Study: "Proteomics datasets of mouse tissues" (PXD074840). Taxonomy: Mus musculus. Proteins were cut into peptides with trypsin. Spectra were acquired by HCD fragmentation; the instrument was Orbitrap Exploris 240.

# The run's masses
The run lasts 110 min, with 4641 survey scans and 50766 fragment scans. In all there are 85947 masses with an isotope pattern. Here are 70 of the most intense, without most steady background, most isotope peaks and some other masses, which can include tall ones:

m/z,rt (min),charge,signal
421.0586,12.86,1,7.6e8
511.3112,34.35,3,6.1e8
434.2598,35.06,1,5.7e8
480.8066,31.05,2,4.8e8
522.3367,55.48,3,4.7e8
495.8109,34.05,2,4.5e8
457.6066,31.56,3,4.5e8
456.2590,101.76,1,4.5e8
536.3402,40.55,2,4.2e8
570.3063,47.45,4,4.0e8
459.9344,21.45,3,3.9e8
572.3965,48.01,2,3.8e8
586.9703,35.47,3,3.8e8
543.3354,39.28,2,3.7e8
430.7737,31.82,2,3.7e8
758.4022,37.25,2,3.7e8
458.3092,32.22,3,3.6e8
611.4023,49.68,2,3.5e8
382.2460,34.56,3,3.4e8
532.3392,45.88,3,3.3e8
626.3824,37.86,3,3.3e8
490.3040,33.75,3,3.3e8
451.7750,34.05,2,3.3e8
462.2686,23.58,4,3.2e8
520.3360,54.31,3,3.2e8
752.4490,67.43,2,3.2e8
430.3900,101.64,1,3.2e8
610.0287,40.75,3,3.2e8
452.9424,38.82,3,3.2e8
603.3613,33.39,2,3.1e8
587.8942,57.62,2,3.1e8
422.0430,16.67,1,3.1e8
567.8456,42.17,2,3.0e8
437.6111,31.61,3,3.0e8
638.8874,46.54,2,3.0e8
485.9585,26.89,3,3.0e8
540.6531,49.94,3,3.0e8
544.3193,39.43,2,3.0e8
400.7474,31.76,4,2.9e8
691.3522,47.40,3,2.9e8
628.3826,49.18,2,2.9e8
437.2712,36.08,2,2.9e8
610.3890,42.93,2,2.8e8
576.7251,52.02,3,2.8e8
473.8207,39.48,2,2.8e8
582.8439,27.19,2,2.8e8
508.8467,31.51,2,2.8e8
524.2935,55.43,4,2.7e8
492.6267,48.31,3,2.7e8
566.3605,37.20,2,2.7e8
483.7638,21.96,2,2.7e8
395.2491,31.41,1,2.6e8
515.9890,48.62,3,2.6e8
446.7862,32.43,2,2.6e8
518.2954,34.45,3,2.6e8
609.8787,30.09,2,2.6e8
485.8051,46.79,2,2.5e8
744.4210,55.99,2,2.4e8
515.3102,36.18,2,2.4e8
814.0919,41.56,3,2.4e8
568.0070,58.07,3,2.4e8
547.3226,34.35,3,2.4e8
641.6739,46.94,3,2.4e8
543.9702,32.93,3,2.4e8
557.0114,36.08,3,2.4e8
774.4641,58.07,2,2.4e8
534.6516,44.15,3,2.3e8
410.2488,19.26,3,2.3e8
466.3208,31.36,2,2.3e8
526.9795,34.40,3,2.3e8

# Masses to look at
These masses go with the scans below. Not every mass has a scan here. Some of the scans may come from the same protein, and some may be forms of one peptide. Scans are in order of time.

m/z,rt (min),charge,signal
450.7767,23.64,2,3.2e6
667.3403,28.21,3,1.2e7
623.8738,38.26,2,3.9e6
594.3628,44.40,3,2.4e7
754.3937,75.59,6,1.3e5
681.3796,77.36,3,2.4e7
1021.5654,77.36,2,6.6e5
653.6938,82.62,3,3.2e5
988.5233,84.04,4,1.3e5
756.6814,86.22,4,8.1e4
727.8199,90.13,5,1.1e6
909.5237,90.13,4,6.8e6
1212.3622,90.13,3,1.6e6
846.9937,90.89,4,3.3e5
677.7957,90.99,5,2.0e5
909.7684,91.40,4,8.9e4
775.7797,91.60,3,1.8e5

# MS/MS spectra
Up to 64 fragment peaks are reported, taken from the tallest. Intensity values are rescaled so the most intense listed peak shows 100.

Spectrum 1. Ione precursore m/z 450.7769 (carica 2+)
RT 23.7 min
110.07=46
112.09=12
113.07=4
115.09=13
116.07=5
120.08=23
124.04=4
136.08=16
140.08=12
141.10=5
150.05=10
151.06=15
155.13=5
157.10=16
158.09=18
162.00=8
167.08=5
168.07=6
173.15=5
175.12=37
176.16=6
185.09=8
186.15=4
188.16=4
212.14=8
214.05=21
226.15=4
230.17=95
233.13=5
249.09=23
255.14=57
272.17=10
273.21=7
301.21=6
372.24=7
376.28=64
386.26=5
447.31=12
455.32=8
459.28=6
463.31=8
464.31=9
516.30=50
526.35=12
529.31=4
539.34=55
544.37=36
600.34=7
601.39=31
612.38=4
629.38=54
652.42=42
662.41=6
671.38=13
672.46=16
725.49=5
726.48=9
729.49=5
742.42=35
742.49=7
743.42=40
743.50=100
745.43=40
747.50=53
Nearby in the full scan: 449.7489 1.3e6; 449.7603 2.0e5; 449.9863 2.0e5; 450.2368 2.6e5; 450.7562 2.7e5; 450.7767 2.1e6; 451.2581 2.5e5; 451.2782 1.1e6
Identified fragments: 175.12 [y1 +R], 272.17 [y2 +P], 529.31 [y5 +SGL], 600.34 [y6 +A], 301.21 [b1 +[+229.1629]-A], 372.24 [b2 +A], 459.28 [b3 +S], 516.30 [b4 +G], 629.38 [b5 +L], 158.09 [y1-NH3], 255.14 [y2-NH3], 273.21 [a1], 601.39 [a5], 112.09 [Imm-R-NH3], 230.17 [cleaved tag]
Plausible peptides:
- [+229.1629]-AASGLPR, confident, 99%
Source protein: Selenocysteine lyase (Scly, Q9JLI6)

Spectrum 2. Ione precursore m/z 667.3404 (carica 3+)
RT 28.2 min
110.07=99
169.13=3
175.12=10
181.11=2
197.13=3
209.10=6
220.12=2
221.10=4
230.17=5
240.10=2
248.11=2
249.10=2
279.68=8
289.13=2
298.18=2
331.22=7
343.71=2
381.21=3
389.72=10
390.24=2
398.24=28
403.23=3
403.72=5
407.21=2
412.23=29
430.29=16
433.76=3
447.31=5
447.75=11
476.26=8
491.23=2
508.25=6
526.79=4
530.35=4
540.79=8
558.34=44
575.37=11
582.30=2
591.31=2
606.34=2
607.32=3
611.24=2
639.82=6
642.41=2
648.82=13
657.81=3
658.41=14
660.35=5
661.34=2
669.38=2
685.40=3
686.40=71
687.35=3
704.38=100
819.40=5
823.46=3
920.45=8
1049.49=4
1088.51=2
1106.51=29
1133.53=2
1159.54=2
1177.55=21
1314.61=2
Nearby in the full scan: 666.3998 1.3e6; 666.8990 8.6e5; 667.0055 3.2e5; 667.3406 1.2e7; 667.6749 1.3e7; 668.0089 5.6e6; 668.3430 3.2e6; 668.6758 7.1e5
Identified fragments: 175.12 [y1 +R], 407.21 [y3 +TM], 508.25 [y4 +T], 607.32 [y5 +V], 704.38 [y6 +P], 819.40 [y7 +D], 920.45 [y8 +T], 1049.49 [y9 +E], 1106.51 [y10 +G], 1177.55 [y11 +A], 1314.61 [y12 +H], 657.81 [y12²⁺], 331.22 [b1 +[+229.1629]-T], 430.29 [b2 +V], 558.34 [b3 +Q], 686.40 [b4 +Q], 823.46 [b5 +H], 412.23 [b5²⁺], 447.75 [b6²⁺ +A], 476.26 [b7²⁺ +G], 540.79 [b8²⁺ +E], 591.31 [b9²⁺ +T], 648.82 [b10²⁺ +D], 289.13 [y2-NH3], 491.23 [y4-NH3], 687.35 [y6-NH3], 1088.51 [y10-H2O], 1159.54 [y11-H2O], 669.38 [b4-NH3], 403.23 [b5-H2O²⁺], 403.72 [b5-NH3²⁺], 582.30 [b9-H2O²⁺], 639.82 [b10-H2O²⁺], 530.35 [a3], 658.41 [a4], 169.13 [int. PV-CO], 181.11 [int. HA-CO], 197.13 [int. PV], 209.10 [int. HA], 298.18 [int. PVT], 110.07 [Imm-H], 230.17 [cleaved tag]
Plausible peptides:
- [+229.1629]-TVQQHAGETDPVTTMR, confident, 99%
Source protein: Hydroxyacylglutathione hydrolase, mitochondrial (Hagh, Q99KB8)

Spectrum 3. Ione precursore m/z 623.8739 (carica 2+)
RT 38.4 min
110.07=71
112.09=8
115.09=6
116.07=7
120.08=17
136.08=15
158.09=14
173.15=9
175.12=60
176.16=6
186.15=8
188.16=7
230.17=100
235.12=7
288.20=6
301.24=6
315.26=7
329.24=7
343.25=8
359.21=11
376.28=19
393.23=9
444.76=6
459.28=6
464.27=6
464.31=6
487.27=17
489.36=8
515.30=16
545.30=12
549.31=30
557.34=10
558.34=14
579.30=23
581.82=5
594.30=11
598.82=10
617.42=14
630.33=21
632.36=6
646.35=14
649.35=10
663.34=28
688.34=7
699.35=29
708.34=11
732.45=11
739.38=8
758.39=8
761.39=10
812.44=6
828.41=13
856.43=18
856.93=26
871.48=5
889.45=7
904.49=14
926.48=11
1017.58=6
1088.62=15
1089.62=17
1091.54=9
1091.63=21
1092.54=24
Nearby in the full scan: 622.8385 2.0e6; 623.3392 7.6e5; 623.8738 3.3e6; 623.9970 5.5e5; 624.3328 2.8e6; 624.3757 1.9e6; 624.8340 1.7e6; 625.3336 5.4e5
Identified fragments: 376.28 [y1 +K[+229.1629]], 489.36 [y2 +L], 617.42 [y3 +Q], 732.45 [y4 +D], 904.49 [y6 +GD], 343.25 [b1 +[+229.1629]-L], 515.30 [b3 +GD], 630.33 [b4 +D], 758.39 [b5 +Q], 871.48 [b6 +L], 315.26 [a1], 230.17 [cleaved tag]
Plausible peptides:
- [+229.1629]-LGDDQLK[+229.1629], probable, 90%
Source protein: Acyl-Coenzyme A dehydrogenase family, member 12 (Acad12, D3Z7X0)
Probable co-eluting peptide: [+229.1629]-EQPDLNFR, 2+, precursor 624.33. Ions: 175.12 [y1], 487.27 [b2], 549.31 [y4], 699.35 [b4], 761.39 [y6], 812.44 [b5], 889.45 [y7], 926.48 [b6]

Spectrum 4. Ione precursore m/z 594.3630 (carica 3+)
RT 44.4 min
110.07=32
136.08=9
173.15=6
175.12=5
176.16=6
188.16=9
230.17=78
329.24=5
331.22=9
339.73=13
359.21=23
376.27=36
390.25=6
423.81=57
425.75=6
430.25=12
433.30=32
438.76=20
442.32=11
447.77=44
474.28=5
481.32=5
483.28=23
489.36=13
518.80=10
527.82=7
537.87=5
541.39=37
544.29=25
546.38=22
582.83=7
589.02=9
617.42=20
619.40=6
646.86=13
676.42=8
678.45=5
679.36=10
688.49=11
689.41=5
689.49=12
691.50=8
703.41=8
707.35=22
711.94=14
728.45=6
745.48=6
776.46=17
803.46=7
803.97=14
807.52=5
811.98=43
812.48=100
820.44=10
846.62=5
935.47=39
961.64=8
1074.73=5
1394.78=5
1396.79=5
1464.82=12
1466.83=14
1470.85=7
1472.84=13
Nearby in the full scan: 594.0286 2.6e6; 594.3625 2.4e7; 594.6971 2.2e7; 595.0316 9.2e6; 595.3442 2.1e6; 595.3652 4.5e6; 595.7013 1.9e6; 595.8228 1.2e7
Identified fragments: 376.27 [y1 +K[+229.1629]], 433.30 [y2 +G], 546.38 [y3 +L], 617.42 [y4 +A], 745.48 [y5 +Q], 329.24 [b1 +[+229.1629]-V], 442.32 [b2 +L], 541.39 [b3 +V], 678.45 [b4 +H], 339.73 [b4²⁺], 390.25 [b5²⁺ +T], 447.77 [b6²⁺ +D], 483.28 [b7²⁺ +A], 518.80 [b8²⁺ +A], 582.83 [b9²⁺ +Q], 703.41 [b12²⁺ +ALG], 728.45 [y5-NH3], 438.76 [b6-H2O²⁺], 474.28 [b7-H2O²⁺], 110.07 [Imm-H], 230.17 [cleaved tag]
Plausible peptides:
- [+229.1629]-VLVHTDAAQALGK[+229.1629], confident, 99%
Source protein: Selenocysteine lyase (Scly, Q9JLI6)
Probable co-eluting peptide: [+229.1629]-EANYIDK[+229.1629]IK[+229.1629], 3+, precursor 594.36. Ions: 430.25 [b2], 489.36 [y2], 544.29 [b3], 707.35 [b4], 820.44 [b5], 846.62 [y3], 935.47 [b6], 961.64 [y4], 1074.73 [y5]

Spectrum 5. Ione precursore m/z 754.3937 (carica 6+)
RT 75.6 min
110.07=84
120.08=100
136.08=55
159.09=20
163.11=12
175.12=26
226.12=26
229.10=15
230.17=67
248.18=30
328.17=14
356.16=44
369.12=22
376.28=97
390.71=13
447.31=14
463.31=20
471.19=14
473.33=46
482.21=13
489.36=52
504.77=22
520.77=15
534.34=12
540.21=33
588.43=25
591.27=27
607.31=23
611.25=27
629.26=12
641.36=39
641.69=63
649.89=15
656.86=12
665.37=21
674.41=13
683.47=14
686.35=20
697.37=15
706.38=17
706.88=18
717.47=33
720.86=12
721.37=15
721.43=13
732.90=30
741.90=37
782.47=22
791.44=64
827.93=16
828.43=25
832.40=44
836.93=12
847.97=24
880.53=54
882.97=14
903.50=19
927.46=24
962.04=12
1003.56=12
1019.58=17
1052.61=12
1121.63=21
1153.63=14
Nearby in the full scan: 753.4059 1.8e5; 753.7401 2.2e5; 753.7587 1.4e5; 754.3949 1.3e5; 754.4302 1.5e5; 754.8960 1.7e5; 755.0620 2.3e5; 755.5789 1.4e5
Identified fragments: 175.12 [y1 +R], 782.47 [y6], 520.77 [b8²⁺], 686.35 [b11²⁺ +PYA], 836.93 [b14²⁺ +SLT], 720.86 [b12-H2O²⁺], 827.93 [b14-H2O²⁺], 226.12 [int. PGA], 110.07 [Imm-H], 120.08 [Imm-F], 136.08 [Imm-Y], 230.17 [cleaved tag], 721.37 [b12-H2O²⁺ isotope], 828.43 [b14-H2O²⁺ isotope]
Plausible peptides:
- [+229.1629]-AMAALTDHPYASLTLPDDAASDC[+57.0215]LFLRPGLPGATPFLLHR, possible, 60%
- something else, possible, 40%
Source protein: Putative hydrolase DDAH2 (Ddah2, Q99LD8), if the peptide is right

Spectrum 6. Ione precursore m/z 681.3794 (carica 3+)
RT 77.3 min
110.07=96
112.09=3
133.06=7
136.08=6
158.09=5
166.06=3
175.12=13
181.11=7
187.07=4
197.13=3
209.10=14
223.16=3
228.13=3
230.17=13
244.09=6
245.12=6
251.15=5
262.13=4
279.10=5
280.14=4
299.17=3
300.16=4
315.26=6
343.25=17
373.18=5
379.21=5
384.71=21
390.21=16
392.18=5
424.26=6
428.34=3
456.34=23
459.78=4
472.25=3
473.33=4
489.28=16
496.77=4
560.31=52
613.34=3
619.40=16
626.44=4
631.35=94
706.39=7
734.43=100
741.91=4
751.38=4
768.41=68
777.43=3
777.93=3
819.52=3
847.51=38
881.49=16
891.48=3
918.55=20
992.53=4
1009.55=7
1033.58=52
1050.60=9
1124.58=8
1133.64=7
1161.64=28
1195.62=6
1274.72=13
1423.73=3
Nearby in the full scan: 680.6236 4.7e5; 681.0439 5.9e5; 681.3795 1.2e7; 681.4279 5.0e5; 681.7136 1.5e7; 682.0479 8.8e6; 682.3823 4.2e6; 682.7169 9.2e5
Identified fragments: 175.12 [y1 +R], 390.21 [y4 +GAS], 489.28 [y5 +V], 560.31 [y6 +A], 631.35 [y7 +A], 768.41 [y8 +H], 384.71 [y8²⁺], 881.49 [y9 +L], 1009.55 [y10 +Q], 1124.58 [y11 +D], 1195.62 [y12 +A], 1423.73 [y14 +DL], 343.25 [b1 +[+229.1629]-L], 456.34 [b2 +L], 619.40 [b3 +Y], 734.43 [b4 +D], 847.51 [b5 +L], 918.55 [b6 +A], 1033.58 [b7 +D], 1161.64 [b8 +Q], 1274.72 [b9 +L], 706.39 [b10²⁺ +H], 741.91 [b11²⁺ +A], 777.43 [b12²⁺ +A], 158.09 [y1-NH3], 245.12 [y2-NH3], 373.18 [y4-NH3], 472.25 [y5-NH3], 613.34 [y7-H2O], 751.38 [y8-NH3], 992.53 [y10-NH3], 496.77 [y10-NH3²⁺], 315.26 [a1], 428.34 [a2], 819.52 [a5], 1133.64 [a8], 181.11 [int. HA-CO], 187.07 [int. AD], 209.10 [int. HA], 223.16 [int. LH-CO], 228.13 [int. AVG], 244.09 [int. DQ], 251.15 [int. LH], 279.10 [int. YD], 280.14 [int. HAA], 299.17 [int. AAVG], 300.16 [int. DLA], 379.21 [int. QLH], 392.18 [int. LYD], 110.07 [Imm-H], 112.09 [Imm-R-NH3], 136.08 [Imm-Y], 230.17 [cleaved tag], 777.93 [b12²⁺ isotope]
Plausible peptides:
- [+229.1629]-LLYDLADQLHAAVGASR, confident, 99%
Source protein: Electron transfer flavoprotein subunit alpha, mitochondrial (Etfa, Q99LC5)

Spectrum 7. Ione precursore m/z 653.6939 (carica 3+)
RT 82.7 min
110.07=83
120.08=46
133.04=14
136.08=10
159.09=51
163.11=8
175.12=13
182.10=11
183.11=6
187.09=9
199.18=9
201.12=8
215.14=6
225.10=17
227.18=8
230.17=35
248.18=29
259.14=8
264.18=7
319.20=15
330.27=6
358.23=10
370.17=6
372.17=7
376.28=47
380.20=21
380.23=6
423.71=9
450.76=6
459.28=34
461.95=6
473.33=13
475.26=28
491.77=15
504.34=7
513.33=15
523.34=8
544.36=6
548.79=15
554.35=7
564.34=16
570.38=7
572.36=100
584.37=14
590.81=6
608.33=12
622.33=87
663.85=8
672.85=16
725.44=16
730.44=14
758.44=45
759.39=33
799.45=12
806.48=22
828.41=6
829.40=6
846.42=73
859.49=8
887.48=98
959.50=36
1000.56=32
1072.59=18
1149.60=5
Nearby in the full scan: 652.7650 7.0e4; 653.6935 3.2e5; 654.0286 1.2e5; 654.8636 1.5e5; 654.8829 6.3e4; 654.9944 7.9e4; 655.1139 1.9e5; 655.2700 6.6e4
Identified fragments: 175.12 [y1 +R], 475.26 [y4 +AQT], 622.33 [y5 +F], 759.39 [y6 +H], 380.20 [y6²⁺], 846.42 [y7 +S], 423.71 [y7²⁺], 959.50 [y8 +L], 1072.59 [y9 +L], 358.23 [b1 +[+229.1629]-Q], 459.28 [b2 +T], 572.36 [b3 +L], 758.44 [b4 +W], 887.48 [b5 +E], 1000.56 [b6 +L], 259.14 [y2-NH3], 828.41 [y7-H2O], 829.40 [y7-NH3], 554.35 [b3-H2O], 544.36 [a3], 730.44 [a4], 859.49 [a5], 183.11 [int. LS-H2O], 199.18 [int. LL-CO], 201.12 [int. LS], 215.14 [int. TL], 225.10 [int. SH], 227.18 [int. LL], 372.17 [int. SHF], 110.07 [Imm-H], 120.08 [Imm-F], 159.09 [Imm-W], 230.17 [cleaved tag]
Plausible peptides:
- [+229.1629]-QTLWELLSHFAQTR, confident, 99%
Source protein: Tether containing UBX domain for GLUT4 (Aspscr1, Q8VBT9)

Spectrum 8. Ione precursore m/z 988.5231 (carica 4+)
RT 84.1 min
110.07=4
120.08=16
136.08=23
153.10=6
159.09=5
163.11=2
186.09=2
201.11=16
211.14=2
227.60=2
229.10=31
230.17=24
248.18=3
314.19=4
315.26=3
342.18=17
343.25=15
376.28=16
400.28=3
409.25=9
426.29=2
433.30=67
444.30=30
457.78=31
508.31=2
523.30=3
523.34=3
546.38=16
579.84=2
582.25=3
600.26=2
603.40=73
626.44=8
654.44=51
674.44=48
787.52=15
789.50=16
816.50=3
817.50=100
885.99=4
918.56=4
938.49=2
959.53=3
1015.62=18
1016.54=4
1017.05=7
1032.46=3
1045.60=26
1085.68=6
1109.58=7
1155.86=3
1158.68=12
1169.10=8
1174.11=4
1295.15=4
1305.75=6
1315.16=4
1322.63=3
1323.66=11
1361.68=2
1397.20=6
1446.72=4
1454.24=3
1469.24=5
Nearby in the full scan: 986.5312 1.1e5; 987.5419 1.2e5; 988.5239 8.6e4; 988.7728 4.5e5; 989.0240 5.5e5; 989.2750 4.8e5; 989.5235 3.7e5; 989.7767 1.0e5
Identified fragments: 376.28 [y1 +K[+229.1629]], 433.30 [y2 +G], 546.38 [y3 +L], 603.40 [y4 +G], 674.44 [y5 +A], 787.52 [y6 +I], 918.56 [y7 +M], 1015.62 [y8 +P], 508.31 [y8²⁺], 885.99 [y15²⁺], 959.53 [y16²⁺ +F], 1016.54 [y17²⁺ +N], 1109.58 [y18²⁺ +W], 1174.11 [y19²⁺ +E], 1295.15 [y22²⁺ +GGQ], 1323.66 [y23²⁺ +G], 1397.20 [y24²⁺ +F], 343.25 [b1 +[+229.1629]-L], 444.30 [b2 +T], 654.44 [b4 +PL], 817.50 [b5 +Y], 1045.60 [b7 +PM], 1158.68 [b8 +L], 1305.75 [b9 +F], 1169.10 [b18²⁺], 1315.16 [y23-NH3²⁺], 426.29 [b2-H2O], 523.34 [b3-H2O], 315.26 [a1], 626.44 [a4], 789.50 [a5], 186.09 [int. GQ], 201.11 [int. PM-CO], 211.14 [int. PL], 229.10 [int. PM], 342.18 [int. PML], 600.26 [int. PGTENT], 120.08 [Imm-F], 136.08 [Imm-Y], 159.09 [Imm-W], 230.17 [cleaved tag], 1017.05 [y17²⁺ isotope]
Plausible peptides:
- [+229.1629]-LTPLYPMLFGGGQEWNFRPGTENTPMIAGLGK[+229.1629], confident, 99%
Source protein: a variant or close relative of Selenocysteine lyase (Scly, Q9JLI6)

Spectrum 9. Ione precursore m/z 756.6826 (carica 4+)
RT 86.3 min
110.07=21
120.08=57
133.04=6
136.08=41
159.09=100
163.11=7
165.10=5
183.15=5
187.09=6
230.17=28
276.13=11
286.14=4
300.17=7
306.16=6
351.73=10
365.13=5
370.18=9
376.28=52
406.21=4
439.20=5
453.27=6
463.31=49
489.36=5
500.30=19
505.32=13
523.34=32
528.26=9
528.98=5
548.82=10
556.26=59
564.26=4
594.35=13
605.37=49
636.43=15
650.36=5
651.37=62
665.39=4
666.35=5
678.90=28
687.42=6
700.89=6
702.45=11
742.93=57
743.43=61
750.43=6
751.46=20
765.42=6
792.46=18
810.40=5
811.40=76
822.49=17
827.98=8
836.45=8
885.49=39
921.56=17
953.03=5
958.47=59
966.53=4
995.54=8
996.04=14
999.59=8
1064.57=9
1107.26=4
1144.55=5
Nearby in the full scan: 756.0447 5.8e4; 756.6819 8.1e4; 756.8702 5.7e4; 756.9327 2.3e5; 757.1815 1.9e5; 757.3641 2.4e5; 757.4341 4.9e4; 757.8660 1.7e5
Identified fragments: 376.28 [y1 +K[+229.1629]], 523.34 [y2 +F], 636.43 [y3 +L], 751.46 [y4 +D], 822.49 [y5 +A], 921.56 [y6 +V], 702.45 [b2 +[+229.1629]-K[+229.1629]D], 351.73 [b2²⁺], 999.59 [b5 +PEA], 500.30 [b5²⁺], 548.82 [b6²⁺ +P], 605.37 [b7²⁺ +I], 678.90 [b8²⁺ +F], 742.93 [b9²⁺ +Q], 792.46 [b10²⁺ +V], 827.98 [b11²⁺ +A], 885.49 [b12²⁺ +D], 995.54 [b14²⁺ +YG], 276.13 [int. FQ], 286.14 [int. VAD], 120.08 [Imm-F], 136.08 [Imm-Y], 230.17 [cleaved tag], 743.43 [b9²⁺ isotope], 996.04 [b14²⁺ isotope]
Plausible peptides:
- [+229.1629]-K[+229.1629]DPEAPIFQVADYGIVADLFK[+229.1629], confident, 99%
Source protein: Electron transfer flavoprotein subunit alpha, mitochondrial (Etfa, Q99LC5)

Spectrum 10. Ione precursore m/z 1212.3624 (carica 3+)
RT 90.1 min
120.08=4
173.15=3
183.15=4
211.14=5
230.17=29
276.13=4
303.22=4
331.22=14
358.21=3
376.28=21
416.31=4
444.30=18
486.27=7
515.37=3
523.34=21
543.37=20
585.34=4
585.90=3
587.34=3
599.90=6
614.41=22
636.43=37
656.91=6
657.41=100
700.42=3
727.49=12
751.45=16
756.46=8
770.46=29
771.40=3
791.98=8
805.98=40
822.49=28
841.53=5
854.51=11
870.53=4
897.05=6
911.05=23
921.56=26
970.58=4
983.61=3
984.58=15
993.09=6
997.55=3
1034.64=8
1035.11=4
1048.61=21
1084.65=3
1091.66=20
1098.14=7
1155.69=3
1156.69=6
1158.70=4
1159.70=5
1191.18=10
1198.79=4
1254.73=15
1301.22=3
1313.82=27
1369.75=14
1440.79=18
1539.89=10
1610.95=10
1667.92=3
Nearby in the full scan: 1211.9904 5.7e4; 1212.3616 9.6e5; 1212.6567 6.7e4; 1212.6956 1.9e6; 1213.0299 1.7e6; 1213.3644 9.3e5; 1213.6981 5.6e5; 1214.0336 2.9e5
Compared with scan 9, this peptide measures about 611.36 Da heavier. The peaks in common include that scan's y1, y2, y3, y4, y5 and y6. Moved by the same mass, divided by the ion's charge: scan 9's b2 to 1313.82 (b8 here), b2²⁺ to 657.41 (b8²⁺ here), b5 to 1610.95 (b11 here), b5²⁺ to 805.98 (b11²⁺ here), b6²⁺ to 854.51 (b12²⁺ here).
Identified fragments: 376.28 [y1 +K[+229.1629]], 523.34 [y2 +F], 636.43 [y3 +L], 751.45 [y4 +D], 822.49 [y5 +A], 921.56 [y6 +V], 1034.64 [y7 +I], 1091.66 [y8 +G], 1254.73 [y9 +Y], 1369.75 [y10 +D], 1440.79 [y11 +A], 1667.92 [y13 +QV], 331.22 [b1 +[+229.1629]-T], 444.30 [b2 +I], 543.37 [b3 +V], 614.41 [b4 +A], 727.49 [b5 +I], 841.53 [b6 +N], 1198.79 [b7 +K[+229.1629]], 599.90 [b7²⁺], 1313.82 [b8 +D], 657.41 [b8²⁺], 770.46 [b10²⁺ +PE], 1610.95 [b11 +A], 805.98 [b11²⁺], 854.51 [b12²⁺ +P], 911.05 [b13²⁺ +I], 984.58 [b14²⁺ +F], 1048.61 [b15²⁺ +Q], 1098.14 [b16²⁺ +V], 1191.18 [b18²⁺ +AD], 1301.22 [b20²⁺ +YG], 303.22 [a1], 416.31 [a2], 515.37 [a3], 183.15 [int. PI-CO], 211.14 [int. PI], 276.13 [int. FQ], 358.21 [int. PIF], 486.27 [int. PIFQ], 585.34 [int. PIFQV], 587.34 [int. NK[+229.1629]D], 700.42 [int. INK[+229.1629]D], 120.08 [Imm-F], 230.17 [cleaved tag]
Plausible peptides:
- [+229.1629]-TIVAINK[+229.1629]DPEAPIFQVADYGIVADLFK[+229.1629], confident, 99%
Source protein: Electron transfer flavoprotein subunit alpha, mitochondrial (Etfa, Q99LC5)

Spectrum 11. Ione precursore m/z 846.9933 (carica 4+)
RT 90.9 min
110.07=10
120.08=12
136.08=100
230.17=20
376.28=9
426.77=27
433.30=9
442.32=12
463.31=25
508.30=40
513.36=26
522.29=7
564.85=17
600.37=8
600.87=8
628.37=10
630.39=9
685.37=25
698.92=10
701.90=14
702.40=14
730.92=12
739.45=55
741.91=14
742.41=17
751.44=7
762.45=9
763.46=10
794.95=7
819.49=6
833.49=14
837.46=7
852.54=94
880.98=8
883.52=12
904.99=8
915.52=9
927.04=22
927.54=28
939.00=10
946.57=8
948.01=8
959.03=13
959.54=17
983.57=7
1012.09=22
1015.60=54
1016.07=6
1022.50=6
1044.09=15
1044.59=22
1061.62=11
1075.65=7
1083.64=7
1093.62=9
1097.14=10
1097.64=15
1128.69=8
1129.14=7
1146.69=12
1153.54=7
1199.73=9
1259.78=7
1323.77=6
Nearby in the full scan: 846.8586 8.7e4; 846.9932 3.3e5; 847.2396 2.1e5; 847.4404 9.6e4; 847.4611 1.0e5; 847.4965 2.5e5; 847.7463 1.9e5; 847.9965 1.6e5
Identified fragments: 376.28 [y1 +K[+229.1629]], 463.31 [y2 +S], 1323.77 [y8], 730.92 [y9²⁺ +H], 794.95 [y10²⁺ +Q], 915.52 [y13²⁺ +GAI], 959.03 [y14²⁺ +S], 1044.09 [y16²⁺ +GI], 1093.62 [y17²⁺ +V], 1129.14 [y18²⁺ +A], 442.32 [b2 +[+229.1629]-IV], 513.36 [b3 +A], 739.45 [b5 +PE], 852.54 [b6 +L], 1015.60 [b7 +Y], 1128.69 [b8 +I], 1199.73 [b9 +A], 1075.65 [y6-CH4SO], 1146.69 [y7-CH4SO], 1259.78 [y8-CH4SO], 698.92 [y9-CH4SO²⁺], 883.52 [y13-CH4SO²⁺], 927.04 [y14-CH4SO²⁺], 1061.62 [y17-CH4SO²⁺], 1097.14 [y18-CH4SO²⁺], 110.07 [Imm-H], 136.08 [Imm-Y], 230.17 [cleaved tag], 927.54 [y14-CH4SO²⁺ isotope], 959.54 [y14²⁺ isotope], 1044.59 [y16²⁺ isotope], 1097.64 [y18-CH4SO²⁺ isotope]
Plausible peptides:
- [+229.1629]-IVAPELYIAVGISGAIQHLAGM[+15.9949]K[+229.1629]DSK[+229.1629], confident, 99%
Source protein: Electron transfer flavoprotein subunit alpha, mitochondrial (Etfa, Q99LC5)

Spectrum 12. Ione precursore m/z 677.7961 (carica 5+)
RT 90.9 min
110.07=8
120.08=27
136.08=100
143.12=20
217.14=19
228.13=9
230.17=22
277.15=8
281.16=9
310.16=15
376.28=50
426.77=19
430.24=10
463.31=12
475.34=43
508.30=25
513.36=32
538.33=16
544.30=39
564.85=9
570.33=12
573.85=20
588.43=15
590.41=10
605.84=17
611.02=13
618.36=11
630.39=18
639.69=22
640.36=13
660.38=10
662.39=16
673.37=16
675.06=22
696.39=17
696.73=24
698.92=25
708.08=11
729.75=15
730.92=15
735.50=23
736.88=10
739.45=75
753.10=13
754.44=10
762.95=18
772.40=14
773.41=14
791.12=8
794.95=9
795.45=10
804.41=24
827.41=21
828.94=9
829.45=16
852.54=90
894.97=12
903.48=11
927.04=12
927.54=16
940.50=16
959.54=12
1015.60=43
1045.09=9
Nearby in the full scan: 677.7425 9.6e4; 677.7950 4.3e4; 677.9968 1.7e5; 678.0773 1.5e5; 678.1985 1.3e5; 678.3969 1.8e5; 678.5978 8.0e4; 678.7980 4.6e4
The same neutral mass as scan 11, in a different charge state and at about the same time. Shared peaks include that scan's b3, b5, b6, b7, y1, y2, y9²⁺ and y10²⁺.
Identified fragments: 376.28 [y1 +K[+229.1629]], 463.31 [y2 +S], 570.33 [y6²⁺], 605.84 [y7²⁺ +A], 662.39 [y8²⁺ +L], 730.92 [y9²⁺ +H], 794.95 [y10²⁺ +Q], 639.69 [y14³⁺], 696.39 [y16³⁺ +GI], 753.10 [y18³⁺ +AV], 513.36 [b3 +[+229.1629]-IVA], 739.45 [b5 +PE], 852.54 [b6 +L], 1015.60 [b7 +Y], 281.16 [y3-NH3²⁺], 538.33 [y6-CH4SO²⁺], 573.85 [y7-CH4SO²⁺], 630.39 [y8-CH4SO²⁺], 698.92 [y9-CH4SO²⁺], 762.95 [y10-CH4SO²⁺], 228.13 [int. AVG], 277.15 [int. LY], 110.07 [Imm-H], 136.08 [Imm-Y], 230.17 [cleaved tag], 696.73 [y16³⁺ isotope], 795.45 [y10²⁺ isotope]
Plausible peptides:
- [+229.1629]-IVAPELYIAVGISGAIQHLAGM[+15.9949]K[+229.1629]DSK[+229.1629], confident, 99%
Source protein: Electron transfer flavoprotein subunit alpha, mitochondrial (Etfa, Q99LC5)

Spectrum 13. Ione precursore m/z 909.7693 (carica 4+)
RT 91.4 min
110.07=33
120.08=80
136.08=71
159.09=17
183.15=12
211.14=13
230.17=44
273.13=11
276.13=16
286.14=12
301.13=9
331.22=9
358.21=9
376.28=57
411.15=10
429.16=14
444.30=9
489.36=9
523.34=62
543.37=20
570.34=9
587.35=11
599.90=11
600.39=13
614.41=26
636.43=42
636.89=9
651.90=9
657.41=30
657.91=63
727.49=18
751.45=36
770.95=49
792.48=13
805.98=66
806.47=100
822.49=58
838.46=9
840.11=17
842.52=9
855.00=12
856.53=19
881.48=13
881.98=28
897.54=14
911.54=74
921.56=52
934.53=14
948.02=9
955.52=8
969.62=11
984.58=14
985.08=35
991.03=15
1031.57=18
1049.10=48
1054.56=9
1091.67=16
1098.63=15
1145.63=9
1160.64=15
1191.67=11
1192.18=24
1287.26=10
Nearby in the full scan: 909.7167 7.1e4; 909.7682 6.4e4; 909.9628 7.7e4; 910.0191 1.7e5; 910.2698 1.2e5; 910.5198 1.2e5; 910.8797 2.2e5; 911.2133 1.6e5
Against scan 10, the neutral mass is about 0.98 Da heavier. Shared peaks include that scan's b5, y1, y2, y3, y4, y5, y6 and y8. Shifted by that mass, divided by the ion's charge: that scan's b6 to 842.52, b7²⁺ to 600.39, b8²⁺ to 657.91, b10²⁺ to 770.95, b11²⁺ to 806.47.
Identified fragments: 376.28 [y1 +K[+229.1629]], 523.34 [y2 +F], 636.43 [y3 +L], 751.45 [y4 +D], 822.49 [y5 +A], 921.56 [y6 +V], 1091.67 [y8 +GI], 331.22 [b1 +[+229.1629]-T], 444.30 [b2 +I], 543.37 [b3 +V], 614.41 [b4 +A], 727.49 [b5 +I], 842.52 [b6 +N[+0.9840]], 600.39 [b7²⁺ +K[+229.1629]], 657.91 [b8²⁺ +D], 770.95 [b10²⁺ +PE], 806.47 [b11²⁺ +A], 855.00 [b12²⁺ +P], 911.54 [b13²⁺ +I], 985.08 [b14²⁺ +F], 1049.10 [b15²⁺ +Q], 1098.63 [b16²⁺ +V], 1191.67 [b18²⁺ +AD], 183.15 [int. PI-CO], 211.14 [int. PI], 276.13 [int. FQ], 286.14 [int. VAD], 358.21 [int. PIF], 657.41 [int. AIN[+0.9840]K[+229.1629]], 120.08 [Imm-F], 136.08 [Imm-Y], 230.17 [cleaved tag], 1192.18 [b18²⁺ isotope]
Plausible peptides:
- [+229.1629]-TIVAIN[+0.9840]K[+229.1629]DPEAPIFQVADYGIVADLFK[+229.1629], confident, 99%
Source protein: Electron transfer flavoprotein subunit alpha, mitochondrial (Etfa, Q99LC5)

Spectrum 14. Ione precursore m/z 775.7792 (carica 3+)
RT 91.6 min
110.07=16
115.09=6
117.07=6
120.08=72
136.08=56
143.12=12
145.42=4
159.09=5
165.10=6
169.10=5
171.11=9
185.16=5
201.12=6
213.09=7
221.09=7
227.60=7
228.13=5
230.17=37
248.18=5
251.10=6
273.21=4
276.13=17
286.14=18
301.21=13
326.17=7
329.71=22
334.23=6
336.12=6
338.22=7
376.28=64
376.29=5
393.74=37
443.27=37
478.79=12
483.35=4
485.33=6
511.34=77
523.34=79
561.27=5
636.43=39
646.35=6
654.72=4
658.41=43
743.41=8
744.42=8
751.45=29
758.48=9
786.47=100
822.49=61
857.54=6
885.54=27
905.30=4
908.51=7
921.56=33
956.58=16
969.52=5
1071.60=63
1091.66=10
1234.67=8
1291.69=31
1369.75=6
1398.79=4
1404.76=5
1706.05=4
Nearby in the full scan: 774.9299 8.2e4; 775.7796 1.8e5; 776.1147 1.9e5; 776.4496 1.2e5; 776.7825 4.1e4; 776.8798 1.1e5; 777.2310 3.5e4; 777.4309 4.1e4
Against scan 9, this peptide measures about 698.39 Da lighter. Recurring here: scan 9's y1, y2, y3, y4, y5 and y6. Moved by the same mass: that scan's b5 to 301.21 (b1 here).
Identified fragments: 376.28 [y1 +K[+229.1629]], 523.34 [y2 +F], 636.43 [y3 +L], 751.45 [y4 +D], 822.49 [y5 +A], 921.56 [y6 +V], 1091.66 [y8 +GI], 1369.75 [y10 +DY], 301.21 [b1 +[+229.1629]-A], 511.34 [b3 +PI], 658.41 [b4 +F], 786.47 [b5 +Q], 885.54 [b6 +V], 956.58 [b7 +A], 1071.60 [b8 +D], 1234.67 [b9 +Y], 1291.69 [b10 +G], 1404.76 [b11 +I], 273.21 [a1], 483.35 [a3], 758.48 [a5], 857.54 [a6], 143.12 [int. VA-CO], 171.11 [int. VA], 221.09 [int. YG], 228.13 [int. QV], 276.13 [int. FQ], 286.14 [int. VAD], 336.12 [int. DYG], 120.08 [Imm-F], 136.08 [Imm-Y], 230.17 [cleaved tag]
Plausible peptides:
- [+229.1629]-APIFQVADYGIVADLFK[+229.1629], confident, 99%
Source protein: Electron transfer flavoprotein subunit alpha, mitochondrial (Etfa, Q99LC5)

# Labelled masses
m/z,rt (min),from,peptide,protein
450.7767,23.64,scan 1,[+229.1629]-AASGLPR,Scly
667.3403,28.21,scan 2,[+229.1629]-TVQQHAGETDPVTTMR,Hagh
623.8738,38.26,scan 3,[+229.1629]-LGDDQLK[+229.1629],Acad12
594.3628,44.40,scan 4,[+229.1629]-VLVHTDAAQALGK[+229.1629],Scly
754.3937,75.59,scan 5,[+229.1629]-AMAALTDHPYASLTLPDDAASDC[+57.0215]LFLRPGLPGATPFLLHR (uncertain),"Ddah2, if the peptide is right"
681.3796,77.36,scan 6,[+229.1629]-LLYDLADQLHAAVGASR,Etfa
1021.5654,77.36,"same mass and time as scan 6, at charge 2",[+229.1629]-LLYDLADQLHAAVGASR,Etfa
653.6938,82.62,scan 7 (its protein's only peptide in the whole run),[+229.1629]-QTLWELLSHFAQTR,Aspscr1 (rests on one peptide)
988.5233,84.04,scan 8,[+229.1629]-LTPLYPMLFGGGQEWNFRPGTENTPMIAGLGK[+229.1629],a variant or close relative of Scly
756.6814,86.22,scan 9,[+229.1629]-K[+229.1629]DPEAPIFQVADYGIVADLFK[+229.1629],Etfa
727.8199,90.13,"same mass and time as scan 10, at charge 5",[+229.1629]-TIVAINK[+229.1629]DPEAPIFQVADYGIVADLFK[+229.1629],Etfa
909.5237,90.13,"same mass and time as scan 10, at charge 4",[+229.1629]-TIVAINK[+229.1629]DPEAPIFQVADYGIVADLFK[+229.1629],Etfa
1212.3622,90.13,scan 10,[+229.1629]-TIVAINK[+229.1629]DPEAPIFQVADYGIVADLFK[+229.1629],Etfa
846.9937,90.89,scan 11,[+229.1629]-IVAPELYIAVGISGAIQHLAGM[+15.9949]K[+229.1629]DSK[+229.1629],Etfa
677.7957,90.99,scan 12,[+229.1629]-IVAPELYIAVGISGAIQHLAGM[+15.9949]K[+229.1629]DSK[+229.1629],Etfa
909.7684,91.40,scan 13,[+229.1629]-TIVAIN[+0.9840]K[+229.1629]DPEAPIFQVADYGIVADLFK[+229.1629],Etfa
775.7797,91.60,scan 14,[+229.1629]-APIFQVADYGIVADLFK[+229.1629],Etfa

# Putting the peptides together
- Scans 1, 4 and 8: 3 peptides of Selenocysteine lyase (Scly, Q9JLI6) or of its close relatives.
- Scans 6, 9, 10, 11, 12, 13 and 14: 5 peptides of Electron transfer flavoprotein subunit alpha, mitochondrial (Etfa, Q99LC5). These scans cover residues 233-249 and 269-321 of its 333 residues.